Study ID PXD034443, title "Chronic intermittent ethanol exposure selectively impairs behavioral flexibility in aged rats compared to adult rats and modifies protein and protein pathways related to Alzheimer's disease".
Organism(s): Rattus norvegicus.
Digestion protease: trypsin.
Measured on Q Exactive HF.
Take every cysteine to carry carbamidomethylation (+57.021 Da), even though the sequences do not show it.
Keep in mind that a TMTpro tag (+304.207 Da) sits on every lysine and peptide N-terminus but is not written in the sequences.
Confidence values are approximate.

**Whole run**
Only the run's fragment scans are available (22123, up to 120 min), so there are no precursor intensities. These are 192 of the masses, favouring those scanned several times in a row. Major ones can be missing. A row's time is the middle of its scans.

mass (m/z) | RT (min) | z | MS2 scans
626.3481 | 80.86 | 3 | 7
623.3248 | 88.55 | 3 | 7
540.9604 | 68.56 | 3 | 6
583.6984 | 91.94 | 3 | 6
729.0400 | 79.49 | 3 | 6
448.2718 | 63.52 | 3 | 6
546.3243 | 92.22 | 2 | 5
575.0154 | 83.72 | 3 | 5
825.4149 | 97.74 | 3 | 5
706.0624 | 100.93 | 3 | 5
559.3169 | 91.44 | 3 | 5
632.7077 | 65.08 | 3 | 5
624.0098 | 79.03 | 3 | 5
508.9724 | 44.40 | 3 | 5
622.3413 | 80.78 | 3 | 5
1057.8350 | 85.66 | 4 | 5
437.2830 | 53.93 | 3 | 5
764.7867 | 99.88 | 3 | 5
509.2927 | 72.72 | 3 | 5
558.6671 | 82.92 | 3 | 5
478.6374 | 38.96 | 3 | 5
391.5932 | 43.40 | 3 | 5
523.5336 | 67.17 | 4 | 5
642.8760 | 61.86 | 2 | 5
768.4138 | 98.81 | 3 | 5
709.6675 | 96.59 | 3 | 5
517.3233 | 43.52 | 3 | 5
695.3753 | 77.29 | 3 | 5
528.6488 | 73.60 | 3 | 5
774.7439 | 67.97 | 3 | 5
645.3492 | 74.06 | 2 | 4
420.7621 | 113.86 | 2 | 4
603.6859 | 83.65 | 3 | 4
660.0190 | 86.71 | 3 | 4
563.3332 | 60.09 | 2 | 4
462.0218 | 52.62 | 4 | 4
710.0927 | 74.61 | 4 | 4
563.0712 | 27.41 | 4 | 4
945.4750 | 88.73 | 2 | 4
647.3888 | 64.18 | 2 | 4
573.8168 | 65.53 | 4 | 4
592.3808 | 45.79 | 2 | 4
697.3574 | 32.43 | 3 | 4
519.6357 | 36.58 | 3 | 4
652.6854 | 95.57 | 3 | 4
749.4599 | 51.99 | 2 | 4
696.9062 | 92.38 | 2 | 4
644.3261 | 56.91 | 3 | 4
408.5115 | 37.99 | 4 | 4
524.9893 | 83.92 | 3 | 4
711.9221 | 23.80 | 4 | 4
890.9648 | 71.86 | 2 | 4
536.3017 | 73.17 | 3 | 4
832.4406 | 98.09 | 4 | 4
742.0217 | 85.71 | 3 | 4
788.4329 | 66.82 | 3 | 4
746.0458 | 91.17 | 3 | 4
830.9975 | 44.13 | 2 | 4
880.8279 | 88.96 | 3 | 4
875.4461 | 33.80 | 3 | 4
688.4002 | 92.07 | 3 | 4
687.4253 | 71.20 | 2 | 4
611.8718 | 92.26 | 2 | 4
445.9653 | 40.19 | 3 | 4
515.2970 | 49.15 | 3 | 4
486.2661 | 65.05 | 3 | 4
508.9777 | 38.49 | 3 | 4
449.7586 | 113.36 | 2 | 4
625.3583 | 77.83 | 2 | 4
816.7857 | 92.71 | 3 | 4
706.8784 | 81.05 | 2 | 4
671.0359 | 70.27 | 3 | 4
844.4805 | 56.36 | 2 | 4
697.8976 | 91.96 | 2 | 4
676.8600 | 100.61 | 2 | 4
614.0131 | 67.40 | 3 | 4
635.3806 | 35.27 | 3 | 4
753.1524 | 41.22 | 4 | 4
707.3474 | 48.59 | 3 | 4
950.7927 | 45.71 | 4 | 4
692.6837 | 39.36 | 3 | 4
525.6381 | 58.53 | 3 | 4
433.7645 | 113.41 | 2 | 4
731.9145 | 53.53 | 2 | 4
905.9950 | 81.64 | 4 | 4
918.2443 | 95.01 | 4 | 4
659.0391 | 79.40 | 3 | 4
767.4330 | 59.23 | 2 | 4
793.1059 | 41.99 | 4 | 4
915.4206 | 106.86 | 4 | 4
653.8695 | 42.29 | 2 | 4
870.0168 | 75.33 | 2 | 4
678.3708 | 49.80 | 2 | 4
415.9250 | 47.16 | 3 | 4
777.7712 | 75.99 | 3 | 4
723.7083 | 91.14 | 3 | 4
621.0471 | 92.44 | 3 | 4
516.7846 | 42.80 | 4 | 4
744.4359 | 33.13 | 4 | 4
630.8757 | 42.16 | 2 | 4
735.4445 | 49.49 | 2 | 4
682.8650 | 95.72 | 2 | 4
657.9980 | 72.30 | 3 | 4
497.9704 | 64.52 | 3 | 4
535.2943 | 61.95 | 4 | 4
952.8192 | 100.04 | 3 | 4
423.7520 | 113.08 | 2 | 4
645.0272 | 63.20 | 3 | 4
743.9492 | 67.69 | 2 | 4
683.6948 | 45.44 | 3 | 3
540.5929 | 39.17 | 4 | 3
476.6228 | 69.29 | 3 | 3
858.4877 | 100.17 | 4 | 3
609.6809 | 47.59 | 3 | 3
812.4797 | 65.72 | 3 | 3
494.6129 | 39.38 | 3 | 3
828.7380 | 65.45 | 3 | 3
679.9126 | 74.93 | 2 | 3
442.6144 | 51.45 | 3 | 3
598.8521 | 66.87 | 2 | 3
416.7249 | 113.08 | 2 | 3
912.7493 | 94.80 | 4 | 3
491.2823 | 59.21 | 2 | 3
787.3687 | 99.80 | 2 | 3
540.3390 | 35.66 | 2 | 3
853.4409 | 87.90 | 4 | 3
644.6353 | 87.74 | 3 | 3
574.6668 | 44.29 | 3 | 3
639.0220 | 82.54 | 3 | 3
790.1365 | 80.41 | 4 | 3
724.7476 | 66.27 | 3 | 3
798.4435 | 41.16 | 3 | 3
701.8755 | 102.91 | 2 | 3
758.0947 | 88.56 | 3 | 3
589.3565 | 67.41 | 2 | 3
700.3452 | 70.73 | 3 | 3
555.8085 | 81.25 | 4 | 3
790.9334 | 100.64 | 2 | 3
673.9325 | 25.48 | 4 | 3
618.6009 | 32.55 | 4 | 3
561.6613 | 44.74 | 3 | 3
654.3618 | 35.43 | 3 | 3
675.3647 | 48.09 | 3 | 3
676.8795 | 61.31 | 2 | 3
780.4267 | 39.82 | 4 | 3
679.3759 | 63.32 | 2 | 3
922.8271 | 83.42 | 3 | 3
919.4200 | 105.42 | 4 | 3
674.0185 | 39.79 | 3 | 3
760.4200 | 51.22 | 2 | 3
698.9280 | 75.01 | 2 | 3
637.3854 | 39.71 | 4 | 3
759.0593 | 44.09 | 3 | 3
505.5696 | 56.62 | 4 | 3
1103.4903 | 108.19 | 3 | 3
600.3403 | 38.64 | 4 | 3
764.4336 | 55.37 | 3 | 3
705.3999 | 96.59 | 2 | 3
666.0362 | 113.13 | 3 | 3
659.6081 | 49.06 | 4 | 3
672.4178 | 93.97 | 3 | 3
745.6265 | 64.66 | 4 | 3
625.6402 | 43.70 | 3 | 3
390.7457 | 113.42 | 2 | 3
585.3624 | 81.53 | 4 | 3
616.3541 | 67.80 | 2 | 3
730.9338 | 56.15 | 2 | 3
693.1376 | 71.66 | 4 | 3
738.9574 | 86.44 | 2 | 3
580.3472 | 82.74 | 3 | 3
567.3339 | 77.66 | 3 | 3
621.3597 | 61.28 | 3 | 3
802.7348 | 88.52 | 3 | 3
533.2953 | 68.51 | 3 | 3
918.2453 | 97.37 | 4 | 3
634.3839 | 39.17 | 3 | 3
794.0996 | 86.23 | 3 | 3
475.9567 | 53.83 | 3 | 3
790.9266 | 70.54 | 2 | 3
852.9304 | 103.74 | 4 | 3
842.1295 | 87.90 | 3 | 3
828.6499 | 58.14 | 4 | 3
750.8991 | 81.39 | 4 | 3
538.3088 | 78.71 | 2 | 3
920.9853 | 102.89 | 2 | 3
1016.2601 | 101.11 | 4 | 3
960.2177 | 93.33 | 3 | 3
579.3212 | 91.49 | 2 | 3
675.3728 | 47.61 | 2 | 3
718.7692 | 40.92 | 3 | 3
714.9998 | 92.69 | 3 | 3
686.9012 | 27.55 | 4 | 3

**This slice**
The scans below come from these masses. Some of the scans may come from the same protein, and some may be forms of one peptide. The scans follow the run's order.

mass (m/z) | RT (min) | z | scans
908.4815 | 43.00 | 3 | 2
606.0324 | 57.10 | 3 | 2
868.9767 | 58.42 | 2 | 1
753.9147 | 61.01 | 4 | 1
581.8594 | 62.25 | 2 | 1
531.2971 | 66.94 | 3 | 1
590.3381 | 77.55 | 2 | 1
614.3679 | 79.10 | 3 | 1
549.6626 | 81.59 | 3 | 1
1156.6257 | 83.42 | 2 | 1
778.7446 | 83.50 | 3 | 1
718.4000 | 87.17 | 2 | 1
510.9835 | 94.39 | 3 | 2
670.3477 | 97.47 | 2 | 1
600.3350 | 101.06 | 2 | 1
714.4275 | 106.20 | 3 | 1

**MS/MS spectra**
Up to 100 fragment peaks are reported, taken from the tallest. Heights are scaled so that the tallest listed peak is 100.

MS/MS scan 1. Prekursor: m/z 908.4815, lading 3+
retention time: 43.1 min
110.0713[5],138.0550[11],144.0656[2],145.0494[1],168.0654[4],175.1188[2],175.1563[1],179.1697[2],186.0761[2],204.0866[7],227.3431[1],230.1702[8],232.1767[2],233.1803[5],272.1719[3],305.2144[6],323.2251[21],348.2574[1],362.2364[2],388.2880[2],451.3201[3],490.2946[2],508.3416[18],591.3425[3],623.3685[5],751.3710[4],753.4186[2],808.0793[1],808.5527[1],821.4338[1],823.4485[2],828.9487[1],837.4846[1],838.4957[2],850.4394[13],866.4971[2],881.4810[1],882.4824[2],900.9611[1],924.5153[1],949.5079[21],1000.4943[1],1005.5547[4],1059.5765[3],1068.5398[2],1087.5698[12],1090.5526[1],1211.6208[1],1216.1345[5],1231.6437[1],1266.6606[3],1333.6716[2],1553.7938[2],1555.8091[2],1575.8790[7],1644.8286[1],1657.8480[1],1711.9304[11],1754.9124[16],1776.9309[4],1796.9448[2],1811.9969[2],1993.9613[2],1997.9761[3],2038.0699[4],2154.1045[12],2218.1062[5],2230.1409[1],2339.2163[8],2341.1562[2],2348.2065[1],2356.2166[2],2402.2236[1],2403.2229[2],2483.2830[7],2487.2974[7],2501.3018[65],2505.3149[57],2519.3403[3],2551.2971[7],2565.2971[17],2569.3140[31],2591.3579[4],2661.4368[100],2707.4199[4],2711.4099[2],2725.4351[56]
Best match: none found

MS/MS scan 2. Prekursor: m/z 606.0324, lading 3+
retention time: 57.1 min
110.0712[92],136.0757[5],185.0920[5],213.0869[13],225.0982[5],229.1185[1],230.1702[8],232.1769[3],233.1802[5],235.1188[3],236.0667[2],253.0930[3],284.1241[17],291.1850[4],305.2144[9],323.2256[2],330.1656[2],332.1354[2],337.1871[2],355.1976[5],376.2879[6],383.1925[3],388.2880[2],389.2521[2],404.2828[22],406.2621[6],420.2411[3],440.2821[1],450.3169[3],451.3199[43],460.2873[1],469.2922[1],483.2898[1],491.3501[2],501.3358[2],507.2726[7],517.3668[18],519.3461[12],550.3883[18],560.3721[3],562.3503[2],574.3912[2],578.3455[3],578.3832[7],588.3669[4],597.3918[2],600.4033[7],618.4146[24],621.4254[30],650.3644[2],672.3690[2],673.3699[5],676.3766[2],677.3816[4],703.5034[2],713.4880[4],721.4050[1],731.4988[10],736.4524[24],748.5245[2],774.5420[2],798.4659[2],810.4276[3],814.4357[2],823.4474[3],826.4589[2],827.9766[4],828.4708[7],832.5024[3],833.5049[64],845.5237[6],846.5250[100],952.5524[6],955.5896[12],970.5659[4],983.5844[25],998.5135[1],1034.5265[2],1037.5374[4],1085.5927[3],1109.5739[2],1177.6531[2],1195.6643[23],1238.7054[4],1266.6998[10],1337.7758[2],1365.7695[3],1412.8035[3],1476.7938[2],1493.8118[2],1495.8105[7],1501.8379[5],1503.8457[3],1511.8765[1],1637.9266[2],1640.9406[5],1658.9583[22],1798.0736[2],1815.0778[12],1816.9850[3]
Best match: VLTLDHPDAVK
Confidence: 0.99
Peaks accounted for:
y1 451.3199
y2 550.3883
y3 621.4254
y4 736.4524
y5 833.5049
y6 970.5659
y7 1085.5927
y9^2 650.3644
y10 1412.8035
b1 404.2828
b2 517.3668
b3 618.4146
b4 731.4988
b5 846.5250
b6 983.5844
b8 1195.6643
b9 1266.6998
b10 1365.7695
y6-18 952.5524
b3-18 600.4033
b4-18 713.4880
b6-18^2 483.2898
b8-18 1177.6531
a1 376.2879
a4 703.5034
a6 955.5896
a9 1238.7054
a10 1337.7758
internal-PD-28 185.0920
internal-PD 213.0869
internal-DH-28 225.0982
internal-LD 229.1185
internal-HP 235.1188
internal-DH 253.0930
internal-PDA 284.1241
internal-TLD 330.1656
internal-PDAV 383.1925
Imm-H 110.0712
cleaved tag 305.2144

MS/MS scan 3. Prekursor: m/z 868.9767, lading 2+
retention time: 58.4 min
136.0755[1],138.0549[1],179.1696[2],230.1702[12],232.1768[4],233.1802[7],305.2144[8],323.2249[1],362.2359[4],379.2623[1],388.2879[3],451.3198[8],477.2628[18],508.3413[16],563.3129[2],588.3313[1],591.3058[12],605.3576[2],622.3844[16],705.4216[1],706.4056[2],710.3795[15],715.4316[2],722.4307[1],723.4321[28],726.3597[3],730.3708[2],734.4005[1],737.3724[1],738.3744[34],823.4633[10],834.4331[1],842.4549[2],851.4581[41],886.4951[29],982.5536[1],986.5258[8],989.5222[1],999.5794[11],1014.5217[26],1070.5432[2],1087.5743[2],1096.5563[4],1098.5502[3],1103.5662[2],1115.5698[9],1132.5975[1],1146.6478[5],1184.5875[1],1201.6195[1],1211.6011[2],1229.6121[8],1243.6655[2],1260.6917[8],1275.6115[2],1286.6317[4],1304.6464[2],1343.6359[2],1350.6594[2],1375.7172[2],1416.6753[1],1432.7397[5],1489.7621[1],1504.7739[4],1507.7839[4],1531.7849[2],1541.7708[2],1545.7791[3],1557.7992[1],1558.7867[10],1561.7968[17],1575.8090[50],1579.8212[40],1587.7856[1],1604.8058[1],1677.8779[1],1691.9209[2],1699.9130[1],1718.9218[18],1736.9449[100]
Best match: GDNFLYTNGK
Confidence: 0.99
Peaks accounted for:
y1 451.3198
y2 508.3413
y3 622.3844
y4 723.4321
y5 886.4951
y6 999.5794
y7 1146.6478
y8 1260.6917
y9 1375.7172
b1 362.2359
b2 477.2628
b3 591.3058
b4 738.3744
b5 851.4581
b6 1014.5217
b7 1115.5698
b8 1229.6121
b9 1286.6317
y3-17 605.3576
y4-18 705.4216
y4-17 706.4056
y6-17 982.5536
y8-17 1243.6655
b5-17 834.4331
b7-17 1098.5502
b8-18 1211.6011
a3 563.3129
a4 710.3795
a5 823.4633
a6 986.5258
a7 1087.5743
a8 1201.6195
precursor 1736.9449
Imm-Y 136.0755
cleaved tag 305.2144

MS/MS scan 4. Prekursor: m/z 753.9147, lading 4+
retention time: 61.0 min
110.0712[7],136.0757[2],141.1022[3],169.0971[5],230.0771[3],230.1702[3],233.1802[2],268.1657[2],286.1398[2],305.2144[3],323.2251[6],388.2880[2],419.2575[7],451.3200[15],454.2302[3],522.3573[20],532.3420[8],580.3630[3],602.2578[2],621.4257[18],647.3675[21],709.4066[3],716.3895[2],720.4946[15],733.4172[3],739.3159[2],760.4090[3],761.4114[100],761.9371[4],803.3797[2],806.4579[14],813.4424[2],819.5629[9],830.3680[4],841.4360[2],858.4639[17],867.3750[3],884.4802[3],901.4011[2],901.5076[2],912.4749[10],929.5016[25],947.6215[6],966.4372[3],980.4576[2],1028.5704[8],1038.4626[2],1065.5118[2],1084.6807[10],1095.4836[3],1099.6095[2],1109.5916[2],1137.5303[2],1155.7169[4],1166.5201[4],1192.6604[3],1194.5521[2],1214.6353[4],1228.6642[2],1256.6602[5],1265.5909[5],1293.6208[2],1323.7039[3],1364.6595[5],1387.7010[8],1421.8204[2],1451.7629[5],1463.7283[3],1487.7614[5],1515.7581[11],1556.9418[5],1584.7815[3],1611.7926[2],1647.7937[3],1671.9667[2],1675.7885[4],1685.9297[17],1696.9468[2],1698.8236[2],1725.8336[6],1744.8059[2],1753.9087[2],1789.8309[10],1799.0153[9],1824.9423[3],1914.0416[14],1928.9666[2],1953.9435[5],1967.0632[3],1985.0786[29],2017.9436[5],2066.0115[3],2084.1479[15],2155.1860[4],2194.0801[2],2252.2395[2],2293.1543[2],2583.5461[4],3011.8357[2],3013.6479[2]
Best match: NIDNPAVADIYTEHAHQVVVAK
Confidence: 0.99
Peaks accounted for:
y1 451.3200
y2 522.3573
y3 621.4257
y4 720.4946
y5 819.5629
y6 947.6215
y7 1084.6807
y8 1155.7169
y10 1421.8204
y11^2 761.9371
y12 1685.9297
y13 1799.0153
y14 1914.0416
y15 1985.0786
y16 2084.1479
y17 2155.1860
y18 2252.2395
b1 419.2575
b2 532.3420
b3 647.3675
b4 761.4114
b5 858.4639
b6 929.5016
b7 1028.5704
b8 1099.6095
b9 1214.6353
b15 1928.9666
b16 2066.0115
b17 2194.0801
b18 2293.1543
y15-18 1967.0632
b5-17 841.4360
b6-17 912.4749
a4 733.4172
a6 901.5076
internal-PA-28 141.1022
internal-PA 169.0971
internal-DN 230.0771
internal-PAV 268.1657
internal-VAD 286.1398
internal-PAVAD 454.2302
Imm-H 110.0712
Imm-Y 136.0757
cleaved tag 305.2144

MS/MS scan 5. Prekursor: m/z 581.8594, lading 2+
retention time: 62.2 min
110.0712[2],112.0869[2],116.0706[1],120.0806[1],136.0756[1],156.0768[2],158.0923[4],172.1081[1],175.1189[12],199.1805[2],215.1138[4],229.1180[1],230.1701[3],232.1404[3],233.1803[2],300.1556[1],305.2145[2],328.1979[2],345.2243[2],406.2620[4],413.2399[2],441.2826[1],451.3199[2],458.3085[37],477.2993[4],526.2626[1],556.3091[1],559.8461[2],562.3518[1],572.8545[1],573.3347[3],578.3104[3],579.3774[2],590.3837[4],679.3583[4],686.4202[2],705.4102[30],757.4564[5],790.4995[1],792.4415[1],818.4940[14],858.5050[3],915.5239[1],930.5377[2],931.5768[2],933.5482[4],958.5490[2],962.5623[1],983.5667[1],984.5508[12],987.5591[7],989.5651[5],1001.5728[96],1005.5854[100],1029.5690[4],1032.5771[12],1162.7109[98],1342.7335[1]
Best match: TAIDLIGR
Confidence: 0.75
Other candidates: TALDLLGR (0.20)
The sequence fits with Ile and with Leu.
Peaks accounted for under the best match:
y1 175.1189
y2 232.1404
y3 345.2243
y4 458.3085
y5 573.3347
y6 686.4202
y7 757.4564
b1 406.2620
b2 477.2993
b3 590.3837
b4 705.4102
b5 818.4940
b6 931.5768
y1-17 158.0923
y2-17 215.1138
y3-17 328.1979
y4-17 441.2826
y5-17 556.3091
a5 790.4995
precursor-18^2 572.8545
precursor 1162.7109
internal-AID 300.1556
internal-AIDL 413.2399
Imm-R-17 112.0869
cleaved tag 305.2145

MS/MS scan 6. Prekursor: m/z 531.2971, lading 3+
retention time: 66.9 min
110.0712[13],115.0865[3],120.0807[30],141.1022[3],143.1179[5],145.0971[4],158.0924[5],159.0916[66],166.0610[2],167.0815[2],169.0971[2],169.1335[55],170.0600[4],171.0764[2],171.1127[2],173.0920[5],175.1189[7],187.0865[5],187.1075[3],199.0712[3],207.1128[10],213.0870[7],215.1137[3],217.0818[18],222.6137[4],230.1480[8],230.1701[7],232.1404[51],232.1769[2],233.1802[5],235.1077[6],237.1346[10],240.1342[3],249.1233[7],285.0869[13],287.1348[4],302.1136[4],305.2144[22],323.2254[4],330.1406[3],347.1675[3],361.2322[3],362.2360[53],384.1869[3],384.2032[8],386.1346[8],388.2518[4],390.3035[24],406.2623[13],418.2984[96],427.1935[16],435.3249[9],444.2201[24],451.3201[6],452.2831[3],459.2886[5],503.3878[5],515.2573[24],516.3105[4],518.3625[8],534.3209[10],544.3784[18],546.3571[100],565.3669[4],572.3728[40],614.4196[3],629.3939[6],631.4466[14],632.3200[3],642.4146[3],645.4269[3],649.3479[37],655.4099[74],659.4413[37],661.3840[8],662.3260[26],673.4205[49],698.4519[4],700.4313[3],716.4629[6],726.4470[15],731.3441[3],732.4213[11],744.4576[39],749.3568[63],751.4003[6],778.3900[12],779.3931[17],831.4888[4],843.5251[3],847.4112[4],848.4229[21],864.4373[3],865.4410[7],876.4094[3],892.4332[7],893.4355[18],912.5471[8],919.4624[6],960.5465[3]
Best match: GPITAVSFAPDGR
Confidence: 0.99
Peaks accounted for:
y1 175.1189
y2 232.1404
y3 347.1675
y4 444.2201
y4^2 222.6137
y5 515.2573
y6 662.3260
y7 749.3568
y8 848.4229
y9 919.4624
b1 362.2360
b2 459.2886
b3 572.3728
b4 673.4205
b5 744.4576
b6 843.5251
y1-17 158.0924
y2-17 215.1137
y3-17 330.1406
y4-17 427.1935
y7-18 731.3441
b4-18 655.4099
b5-18 726.4470
b7-18 912.5471
a3 544.3784
a4 645.4269
a5 716.4629
internal-AP-28 141.1022
internal-AV-28 143.1179
internal-TA-28 145.0971
internal-AP 169.0971
internal-AV 171.1127
internal-TA 173.0920
internal-VS 187.1075
internal-SF-28 207.1128
internal-PD 213.0870
internal-SF 235.1077
Imm-F 120.0807
cleaved tag 305.2144

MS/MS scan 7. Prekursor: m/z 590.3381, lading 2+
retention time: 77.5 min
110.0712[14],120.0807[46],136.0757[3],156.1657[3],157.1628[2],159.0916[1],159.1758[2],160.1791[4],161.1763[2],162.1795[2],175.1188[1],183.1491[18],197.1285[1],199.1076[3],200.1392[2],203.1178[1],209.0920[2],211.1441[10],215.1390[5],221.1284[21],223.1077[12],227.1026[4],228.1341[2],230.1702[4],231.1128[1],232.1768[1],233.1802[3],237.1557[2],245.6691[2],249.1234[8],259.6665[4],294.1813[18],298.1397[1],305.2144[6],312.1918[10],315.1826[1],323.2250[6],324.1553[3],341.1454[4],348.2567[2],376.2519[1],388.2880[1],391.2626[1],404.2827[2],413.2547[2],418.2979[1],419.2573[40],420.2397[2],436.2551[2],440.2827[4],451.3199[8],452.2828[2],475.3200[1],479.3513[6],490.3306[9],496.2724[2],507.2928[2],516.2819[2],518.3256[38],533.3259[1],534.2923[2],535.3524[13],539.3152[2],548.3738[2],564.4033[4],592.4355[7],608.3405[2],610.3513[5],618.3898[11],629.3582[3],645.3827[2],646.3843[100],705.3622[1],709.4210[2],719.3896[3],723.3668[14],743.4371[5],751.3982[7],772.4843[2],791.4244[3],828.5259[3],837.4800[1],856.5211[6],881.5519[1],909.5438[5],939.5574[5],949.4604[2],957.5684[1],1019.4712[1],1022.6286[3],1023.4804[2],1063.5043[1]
Best match: NVQPLTFG
Confidence: 0.98
Peaks accounted for:
y2 223.1077
y3 324.1553
y5 534.2923
b1 419.2573
b2 518.3256
b3 646.3843
b4 743.4371
b5 856.5211
b6 957.5684
y5-18 516.2819
b3-17 629.3582
b6-18 939.5574
a1 391.2626
a2 490.3306
a3 618.3898
a5 828.5259
internal-PL-28 183.1491
internal-LT-18 197.1285
internal-VQ-28 200.1392
internal-PL 211.1441
internal-LT 215.1390
internal-TF-28 221.1284
internal-VQ 228.1341
internal-TF-18 231.1128
internal-TF 249.1234
internal-PLT-18 294.1813
internal-PLT 312.1918
Imm-F 120.0807
cleaved tag 305.2144

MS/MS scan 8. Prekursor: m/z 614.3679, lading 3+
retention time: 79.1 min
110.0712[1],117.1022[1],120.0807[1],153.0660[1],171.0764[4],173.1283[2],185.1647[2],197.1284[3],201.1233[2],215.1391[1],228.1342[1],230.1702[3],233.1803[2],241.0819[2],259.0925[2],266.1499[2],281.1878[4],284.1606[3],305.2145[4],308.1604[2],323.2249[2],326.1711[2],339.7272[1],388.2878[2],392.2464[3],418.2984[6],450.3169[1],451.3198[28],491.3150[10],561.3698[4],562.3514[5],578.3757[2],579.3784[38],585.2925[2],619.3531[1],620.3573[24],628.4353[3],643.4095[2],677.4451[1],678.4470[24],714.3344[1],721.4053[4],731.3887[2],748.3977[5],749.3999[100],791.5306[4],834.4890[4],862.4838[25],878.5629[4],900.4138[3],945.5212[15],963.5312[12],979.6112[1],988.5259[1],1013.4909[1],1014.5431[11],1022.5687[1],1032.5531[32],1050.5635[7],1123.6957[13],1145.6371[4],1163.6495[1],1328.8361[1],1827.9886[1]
Best match: SVEEITSLVQK
Confidence: 0.99
Peaks accounted for:
y1 451.3198
y2 579.3784
y3 678.4470
y3^2 339.7272
y4 791.5306
y5 878.5629
y6 979.6112
b1 392.2464
b2 491.3150
b3 620.3573
b4 749.3999
b5 862.4838
b6 963.5312
b7 1050.5635
b8 1163.6495
y2-18 561.3698
y2-17 562.3514
b4-18 731.3887
b6-18 945.5212
b7-18 1032.5531
b8-18 1145.6371
a4 721.4053
a5 834.4890
a7 1022.5687
internal-SL-28 173.1283
internal-IT-18 197.1284
internal-SL 201.1233
internal-IT 215.1391
internal-VQ 228.1342
internal-EE-18 241.0819
internal-EE 259.0925
cleaved tag 305.2145

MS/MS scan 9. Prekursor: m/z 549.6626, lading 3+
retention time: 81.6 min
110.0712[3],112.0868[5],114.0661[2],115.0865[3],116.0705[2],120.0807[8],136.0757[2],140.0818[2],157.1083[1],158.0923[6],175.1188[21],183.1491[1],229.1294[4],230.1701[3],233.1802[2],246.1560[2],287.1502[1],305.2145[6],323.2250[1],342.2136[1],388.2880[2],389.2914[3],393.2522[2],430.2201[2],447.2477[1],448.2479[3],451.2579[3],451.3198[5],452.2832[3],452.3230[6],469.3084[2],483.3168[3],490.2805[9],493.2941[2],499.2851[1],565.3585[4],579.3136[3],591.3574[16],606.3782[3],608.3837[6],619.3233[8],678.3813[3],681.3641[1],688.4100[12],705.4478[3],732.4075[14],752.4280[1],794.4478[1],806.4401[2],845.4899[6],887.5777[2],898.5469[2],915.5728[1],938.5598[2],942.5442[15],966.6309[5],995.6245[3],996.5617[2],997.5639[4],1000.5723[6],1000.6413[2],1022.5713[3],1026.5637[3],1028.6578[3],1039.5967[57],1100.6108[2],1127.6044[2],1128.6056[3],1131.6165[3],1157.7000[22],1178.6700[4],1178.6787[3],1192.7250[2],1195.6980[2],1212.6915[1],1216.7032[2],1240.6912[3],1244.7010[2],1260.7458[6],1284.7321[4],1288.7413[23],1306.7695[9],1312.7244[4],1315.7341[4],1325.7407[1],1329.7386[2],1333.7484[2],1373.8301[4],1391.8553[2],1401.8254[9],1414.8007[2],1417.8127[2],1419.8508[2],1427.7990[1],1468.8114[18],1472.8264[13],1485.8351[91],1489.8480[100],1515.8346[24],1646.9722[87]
Best match: FRPPLLEMLAR
Confidence: 0.99
Peaks accounted for:
y1 175.1188
y2 246.1560
y4 490.2805
y5 619.3233
y6 732.4075
y7 845.4899
y8 942.5442
y9 1039.5967
y10 1195.6980
b1 452.2832
b2 608.3837
b5 915.5728
b6 1028.6578
b7 1157.7000
b8 1288.7413
b9 1401.8254
y1-18 157.1083
y1-17 158.0923
y2-17 229.1294
y3-17 342.2136
y9-17 1022.5713
y10-17 1178.6700
b2-17 591.3574
b3-17 688.4100
b5-17 898.5469
a5 887.5777
a8 1260.7458
a9 1373.8301
precursor 1646.9722
internal-PPLLEM 681.3641
Imm-R-17 112.0868
Imm-F 120.0807
cleaved tag 305.2145

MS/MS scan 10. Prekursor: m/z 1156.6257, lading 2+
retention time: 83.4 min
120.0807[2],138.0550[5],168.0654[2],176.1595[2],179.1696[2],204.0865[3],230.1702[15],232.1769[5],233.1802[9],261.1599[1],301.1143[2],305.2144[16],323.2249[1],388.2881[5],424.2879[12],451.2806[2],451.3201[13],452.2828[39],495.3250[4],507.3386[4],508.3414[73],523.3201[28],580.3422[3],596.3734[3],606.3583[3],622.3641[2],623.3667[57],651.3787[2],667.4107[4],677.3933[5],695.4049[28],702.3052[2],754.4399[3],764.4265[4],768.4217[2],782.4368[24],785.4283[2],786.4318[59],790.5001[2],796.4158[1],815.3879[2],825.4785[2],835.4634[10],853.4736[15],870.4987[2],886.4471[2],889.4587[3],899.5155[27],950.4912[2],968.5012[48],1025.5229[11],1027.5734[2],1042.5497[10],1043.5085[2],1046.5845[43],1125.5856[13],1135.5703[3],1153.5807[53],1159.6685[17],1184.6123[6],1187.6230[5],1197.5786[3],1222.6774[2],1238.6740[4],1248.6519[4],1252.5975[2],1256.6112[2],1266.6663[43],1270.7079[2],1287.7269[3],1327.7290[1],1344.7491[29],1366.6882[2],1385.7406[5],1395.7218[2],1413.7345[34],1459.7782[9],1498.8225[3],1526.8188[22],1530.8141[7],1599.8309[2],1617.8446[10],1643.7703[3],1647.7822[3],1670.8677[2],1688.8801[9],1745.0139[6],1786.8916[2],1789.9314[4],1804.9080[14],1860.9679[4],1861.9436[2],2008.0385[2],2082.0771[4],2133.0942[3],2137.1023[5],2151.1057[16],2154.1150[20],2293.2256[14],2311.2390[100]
Best match: FATASADGQIFIYDGK
Confidence: 0.99
Peaks accounted for:
y1 451.3201
y2 508.3414
y3 623.3667
y4 786.4318
y5 899.5155
y6 1046.5845
y7 1159.6685
y8 1287.7269
y9 1344.7491
y10 1459.7782
y11 1530.8141
y12 1617.8446
y13 1688.8801
y14 1789.9314
y15 1860.9679
b1 452.2828
b2 523.3201
b4 695.4049
b5 782.4368
b6 853.4736
b7 968.5012
b8 1025.5229
b9 1153.5807
b10 1266.6663
b11 1413.7345
b12 1526.8188
b14 1804.9080
b15 1861.9436
y4-18 768.4217
y8-17 1270.7079
y9-17 1327.7290
y12-18 1599.8309
y13-18 1670.8677
b3-18 606.3583
b4-18 677.3933
b5-18 764.4265
b6-18 835.4634
b7-18 950.4912
b9-18 1135.5703
b10-18 1248.6519
b11-18 1395.7218
b14-18 1786.8916
a1 424.2879
a2 495.3250
a3 596.3734
a4 667.4107
a5 754.4399
a6 825.4785
a9 1125.5856
a10 1238.6740
a11 1385.7406
a12 1498.8225
internal-IF 261.1599
internal-DGQ 301.1143
Imm-F 120.0807
cleaved tag 305.2144

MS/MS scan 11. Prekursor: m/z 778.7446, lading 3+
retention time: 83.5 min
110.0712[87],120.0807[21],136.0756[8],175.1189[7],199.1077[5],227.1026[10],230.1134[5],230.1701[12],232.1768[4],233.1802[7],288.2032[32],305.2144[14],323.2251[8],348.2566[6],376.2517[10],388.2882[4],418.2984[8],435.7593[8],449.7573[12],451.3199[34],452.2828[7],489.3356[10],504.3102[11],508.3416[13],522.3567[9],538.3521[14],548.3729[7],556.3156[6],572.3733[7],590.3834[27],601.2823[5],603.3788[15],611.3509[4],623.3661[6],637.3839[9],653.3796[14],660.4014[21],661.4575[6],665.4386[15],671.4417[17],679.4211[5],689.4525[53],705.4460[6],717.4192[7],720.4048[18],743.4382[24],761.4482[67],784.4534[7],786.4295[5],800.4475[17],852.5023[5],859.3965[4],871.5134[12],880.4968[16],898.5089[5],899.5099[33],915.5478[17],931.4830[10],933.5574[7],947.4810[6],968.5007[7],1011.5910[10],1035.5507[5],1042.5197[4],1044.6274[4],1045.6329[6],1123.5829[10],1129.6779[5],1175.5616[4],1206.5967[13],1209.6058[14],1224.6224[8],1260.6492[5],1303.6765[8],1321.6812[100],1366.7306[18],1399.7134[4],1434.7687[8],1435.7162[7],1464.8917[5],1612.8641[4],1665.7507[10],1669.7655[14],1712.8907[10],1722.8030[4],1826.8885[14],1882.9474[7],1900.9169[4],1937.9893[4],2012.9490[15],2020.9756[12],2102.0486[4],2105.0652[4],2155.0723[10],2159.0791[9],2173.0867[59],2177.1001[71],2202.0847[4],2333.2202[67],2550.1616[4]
Best match: no confident match

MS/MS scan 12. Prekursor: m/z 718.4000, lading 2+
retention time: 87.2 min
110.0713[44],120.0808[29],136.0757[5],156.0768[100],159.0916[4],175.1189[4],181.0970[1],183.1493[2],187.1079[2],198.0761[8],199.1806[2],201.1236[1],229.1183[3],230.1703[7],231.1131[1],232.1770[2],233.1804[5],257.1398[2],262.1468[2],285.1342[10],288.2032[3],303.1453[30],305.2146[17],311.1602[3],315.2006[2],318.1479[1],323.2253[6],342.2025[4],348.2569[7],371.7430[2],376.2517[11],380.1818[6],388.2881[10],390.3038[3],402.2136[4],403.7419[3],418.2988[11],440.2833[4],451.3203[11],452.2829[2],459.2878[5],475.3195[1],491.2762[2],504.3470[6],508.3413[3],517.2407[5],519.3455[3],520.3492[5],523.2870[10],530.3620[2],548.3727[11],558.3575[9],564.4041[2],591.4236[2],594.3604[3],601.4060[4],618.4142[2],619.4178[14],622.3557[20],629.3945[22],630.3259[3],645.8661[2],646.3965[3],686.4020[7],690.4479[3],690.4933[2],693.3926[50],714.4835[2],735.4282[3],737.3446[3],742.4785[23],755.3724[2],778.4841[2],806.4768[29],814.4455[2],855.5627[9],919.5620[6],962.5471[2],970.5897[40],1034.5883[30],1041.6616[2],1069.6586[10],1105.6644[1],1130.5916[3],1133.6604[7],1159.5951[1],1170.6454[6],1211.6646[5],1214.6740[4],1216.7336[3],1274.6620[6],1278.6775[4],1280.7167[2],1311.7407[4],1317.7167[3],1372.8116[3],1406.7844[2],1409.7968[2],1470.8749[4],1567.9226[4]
Best match: AM[Oxidation]VALIDVFH
Confidence: 0.99
Peaks accounted for:
y1 156.0768
y2 303.1453
y3 402.2136
y4 517.2407
y5 630.3259
y7 814.4455
b1 376.2517
b2 523.2870
b3 622.3557
b4 693.3926
b5 806.4768
b6 919.5620
b7 1034.5883
b8 1133.6604
b9 1280.7167
y2-18 285.1342
b2-64 459.2878
b3-64 558.3575
b4-64 629.3945
b5-64 742.4785
b6-64 855.5627
b7-64 970.5897
b8-64 1069.6586
b9-64 1216.7336
a1 348.2569
a3 594.3604
a5 778.4841
a8 1105.6644
precursor-64^2 686.4020
internal-ID-28 201.1236
internal-ID 229.1183
internal-M[Oxidation]VA 318.1479
internal-LID 342.2025
Imm-H 110.0713
Imm-F 120.0808
cleaved tag 305.2146

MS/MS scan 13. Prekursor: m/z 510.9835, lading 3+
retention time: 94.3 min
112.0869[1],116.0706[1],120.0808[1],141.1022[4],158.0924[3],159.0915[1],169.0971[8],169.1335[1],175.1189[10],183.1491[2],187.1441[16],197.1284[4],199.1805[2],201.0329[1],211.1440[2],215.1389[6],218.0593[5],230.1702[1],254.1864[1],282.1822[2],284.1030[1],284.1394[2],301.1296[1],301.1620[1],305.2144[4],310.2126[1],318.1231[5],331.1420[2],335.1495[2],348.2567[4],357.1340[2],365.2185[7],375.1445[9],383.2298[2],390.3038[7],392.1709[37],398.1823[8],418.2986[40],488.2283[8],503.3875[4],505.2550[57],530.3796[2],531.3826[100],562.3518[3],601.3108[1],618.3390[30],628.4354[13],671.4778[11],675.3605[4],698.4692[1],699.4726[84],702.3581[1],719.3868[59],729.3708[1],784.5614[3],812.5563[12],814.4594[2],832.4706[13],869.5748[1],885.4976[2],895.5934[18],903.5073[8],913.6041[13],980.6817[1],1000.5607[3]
Best match: LLPAITILGCR
Confidence: 0.99
Peaks accounted for:
y1 175.1189
y2 335.1495
y3 392.1709
y4 505.2550
y5 618.3390
y6 719.3868
y7 832.4706
y8 903.5073
y9 1000.5607
b1 418.2986
b2 531.3826
b3 628.4354
b4 699.4726
b5 812.5563
b6 913.6041
y1-17 158.0924
y2-17 318.1231
y3-17 375.1445
y4-17 488.2283
y5-17 601.3108
y5-17^2 301.1620
y6-17 702.3581
y7-18 814.4594
y8-18 885.4976
b6-18 895.5934
a1 390.3038
a2 503.3875
a4 671.4778
a5 784.5614
internal-PA-28 141.1022
internal-PA 169.0971
internal-LP-28 183.1491
internal-IT-28 187.1441
internal-IT-18 197.1284
internal-LP 211.1440
internal-IT 215.1389
internal-GC 218.0593
internal-LPA 282.1822
internal-LGC 331.1420
internal-PAIT 383.2298
Imm-R-17 112.0869
cleaved tag 305.2144

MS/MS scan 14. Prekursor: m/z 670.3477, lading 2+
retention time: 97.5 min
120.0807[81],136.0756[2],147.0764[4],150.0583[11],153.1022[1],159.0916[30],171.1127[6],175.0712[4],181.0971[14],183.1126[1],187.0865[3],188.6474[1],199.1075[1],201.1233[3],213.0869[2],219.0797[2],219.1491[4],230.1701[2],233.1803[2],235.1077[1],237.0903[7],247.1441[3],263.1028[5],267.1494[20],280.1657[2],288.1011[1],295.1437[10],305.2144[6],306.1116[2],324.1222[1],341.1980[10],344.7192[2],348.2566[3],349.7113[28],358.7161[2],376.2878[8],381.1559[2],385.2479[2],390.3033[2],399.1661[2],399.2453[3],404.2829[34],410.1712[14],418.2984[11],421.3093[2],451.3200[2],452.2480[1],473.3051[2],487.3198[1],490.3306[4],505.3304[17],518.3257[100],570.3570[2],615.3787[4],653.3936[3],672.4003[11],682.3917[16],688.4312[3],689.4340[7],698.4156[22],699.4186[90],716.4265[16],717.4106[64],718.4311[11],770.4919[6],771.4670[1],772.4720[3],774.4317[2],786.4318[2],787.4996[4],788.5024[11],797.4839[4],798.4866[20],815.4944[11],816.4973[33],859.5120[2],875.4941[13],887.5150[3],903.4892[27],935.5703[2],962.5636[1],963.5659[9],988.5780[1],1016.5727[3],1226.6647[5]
Best match: ISPDWISSM
Confidence: 0.99
Peaks accounted for:
y1 150.0583
y2 237.0903
y3 324.1222
b1 418.2984
b2 505.3304
b4 717.4106
b5 903.4892
b6 1016.5727
y2-18 219.0797
y3-18 306.1116
b2-18 487.3198
a1 390.3033
a5 875.4941
a6 988.5780
internal-PDW 399.1661
Imm-W 159.0916
cleaved tag 305.2144

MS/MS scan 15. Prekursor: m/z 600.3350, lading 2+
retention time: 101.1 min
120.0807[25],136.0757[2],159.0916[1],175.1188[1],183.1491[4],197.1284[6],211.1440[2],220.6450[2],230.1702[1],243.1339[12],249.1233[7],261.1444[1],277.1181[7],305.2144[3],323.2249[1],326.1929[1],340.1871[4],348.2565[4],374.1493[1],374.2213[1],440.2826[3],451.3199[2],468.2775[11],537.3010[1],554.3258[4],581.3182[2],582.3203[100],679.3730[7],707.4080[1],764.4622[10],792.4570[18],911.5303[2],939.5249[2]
Best match: YNPLFEL
Confidence: 0.98
Peaks accounted for:
y2 261.1444
b1 468.2775
b2 582.3203
b3 679.3730
b4 792.4570
b5 939.5249
y2-18 243.1339
a1 440.2826
a2 554.3258
a4 764.4622
a5 911.5303
internal-PL-28 183.1491
internal-PL 211.1440
internal-FE-28 249.1233
internal-FE 277.1181
Imm-F 120.0807
Imm-Y 136.0757
cleaved tag 305.2144

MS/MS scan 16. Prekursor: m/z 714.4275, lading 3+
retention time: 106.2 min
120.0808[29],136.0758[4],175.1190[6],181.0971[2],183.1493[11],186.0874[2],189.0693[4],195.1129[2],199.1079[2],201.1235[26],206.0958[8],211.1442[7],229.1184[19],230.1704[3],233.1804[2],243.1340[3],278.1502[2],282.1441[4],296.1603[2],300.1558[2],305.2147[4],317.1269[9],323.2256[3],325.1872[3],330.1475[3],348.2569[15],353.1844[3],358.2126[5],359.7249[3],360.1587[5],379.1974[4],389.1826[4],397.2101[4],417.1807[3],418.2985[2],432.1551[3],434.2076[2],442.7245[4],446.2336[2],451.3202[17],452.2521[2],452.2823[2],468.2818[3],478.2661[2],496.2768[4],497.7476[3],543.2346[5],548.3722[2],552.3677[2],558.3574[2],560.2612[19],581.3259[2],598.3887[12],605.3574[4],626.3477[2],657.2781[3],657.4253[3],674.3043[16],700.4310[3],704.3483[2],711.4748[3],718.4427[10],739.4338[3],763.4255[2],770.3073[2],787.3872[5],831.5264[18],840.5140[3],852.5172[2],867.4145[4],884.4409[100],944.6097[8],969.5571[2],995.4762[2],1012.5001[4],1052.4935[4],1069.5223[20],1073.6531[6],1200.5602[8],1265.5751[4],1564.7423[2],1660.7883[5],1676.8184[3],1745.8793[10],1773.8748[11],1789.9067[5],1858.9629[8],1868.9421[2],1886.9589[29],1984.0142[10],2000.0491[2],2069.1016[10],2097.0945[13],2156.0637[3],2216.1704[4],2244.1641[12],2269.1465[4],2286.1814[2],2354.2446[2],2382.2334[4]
Best match: AQTLLLEVEEIFK
Confidence: 0.99
Peaks accounted for:
y1 451.3202
y2 598.3887
y3 711.4748
y4 840.5140
y5 969.5571
b3 605.3574
b4 718.4427
b5 831.5264
b6 944.6097
b7 1073.6531
b4-18 700.4310
a1 348.2569
Imm-F 120.0808
cleaved tag 305.2147

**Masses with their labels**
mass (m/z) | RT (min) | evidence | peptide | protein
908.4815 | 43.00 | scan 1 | unknown | -
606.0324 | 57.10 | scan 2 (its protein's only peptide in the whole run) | VLTLDHPDAVK | Ggps1 (rests on one peptide)
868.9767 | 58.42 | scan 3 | GDNFLYTNGK | Wdr1
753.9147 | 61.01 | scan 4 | NIDNPAVADIYTEHAHQVVVAK | Wdr1
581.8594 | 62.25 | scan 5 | TAIDLIGR (I or L uncertain) | Wdr7 (or a close relative)
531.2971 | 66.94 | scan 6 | GPITAVSFAPDGR | Wdr7
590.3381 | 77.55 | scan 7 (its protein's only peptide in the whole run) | NVQPLTFG | Coa7 (rests on one peptide)
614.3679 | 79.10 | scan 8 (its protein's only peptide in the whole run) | SVEEITSLVQK | Mrpl43 (rests on one peptide)
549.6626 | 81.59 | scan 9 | FRPPLLEMLAR | Wdr7
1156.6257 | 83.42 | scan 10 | FATASADGQIFIYDGK | Wdr1
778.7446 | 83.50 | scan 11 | unknown | -
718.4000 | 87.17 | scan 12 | AM[Oxidation]VALIDVFH | S100b
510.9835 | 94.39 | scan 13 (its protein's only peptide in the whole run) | LLPAITILGCR | Gmppa (rests on one peptide)
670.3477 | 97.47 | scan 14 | ISPDWISSM | Wdr7
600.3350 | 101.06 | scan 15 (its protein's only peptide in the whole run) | YNPLFEL | Bltp3a (rests on one peptide)
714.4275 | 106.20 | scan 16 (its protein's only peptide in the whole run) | AQTLLLEVEEIFK | Entpd5 (rests on one peptide)

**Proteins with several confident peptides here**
- Scans 3, 4 and 10: 3 peptides of WD repeat-containing protein 1 (Wdr1, Q5RKI0). These scans cover residues 29-38, 44-65 and 204-219 of its 606 residues.
- Scans 5, 6, 9 and 14: 4 peptides of WD repeat-containing protein 7 (Wdr7, Q9ERH3). These scans cover residues 156-164, 1002-1012, 1198-1205 and 1393-1405 of its 1488 residues. 1 of the peptides could also come from a close relative.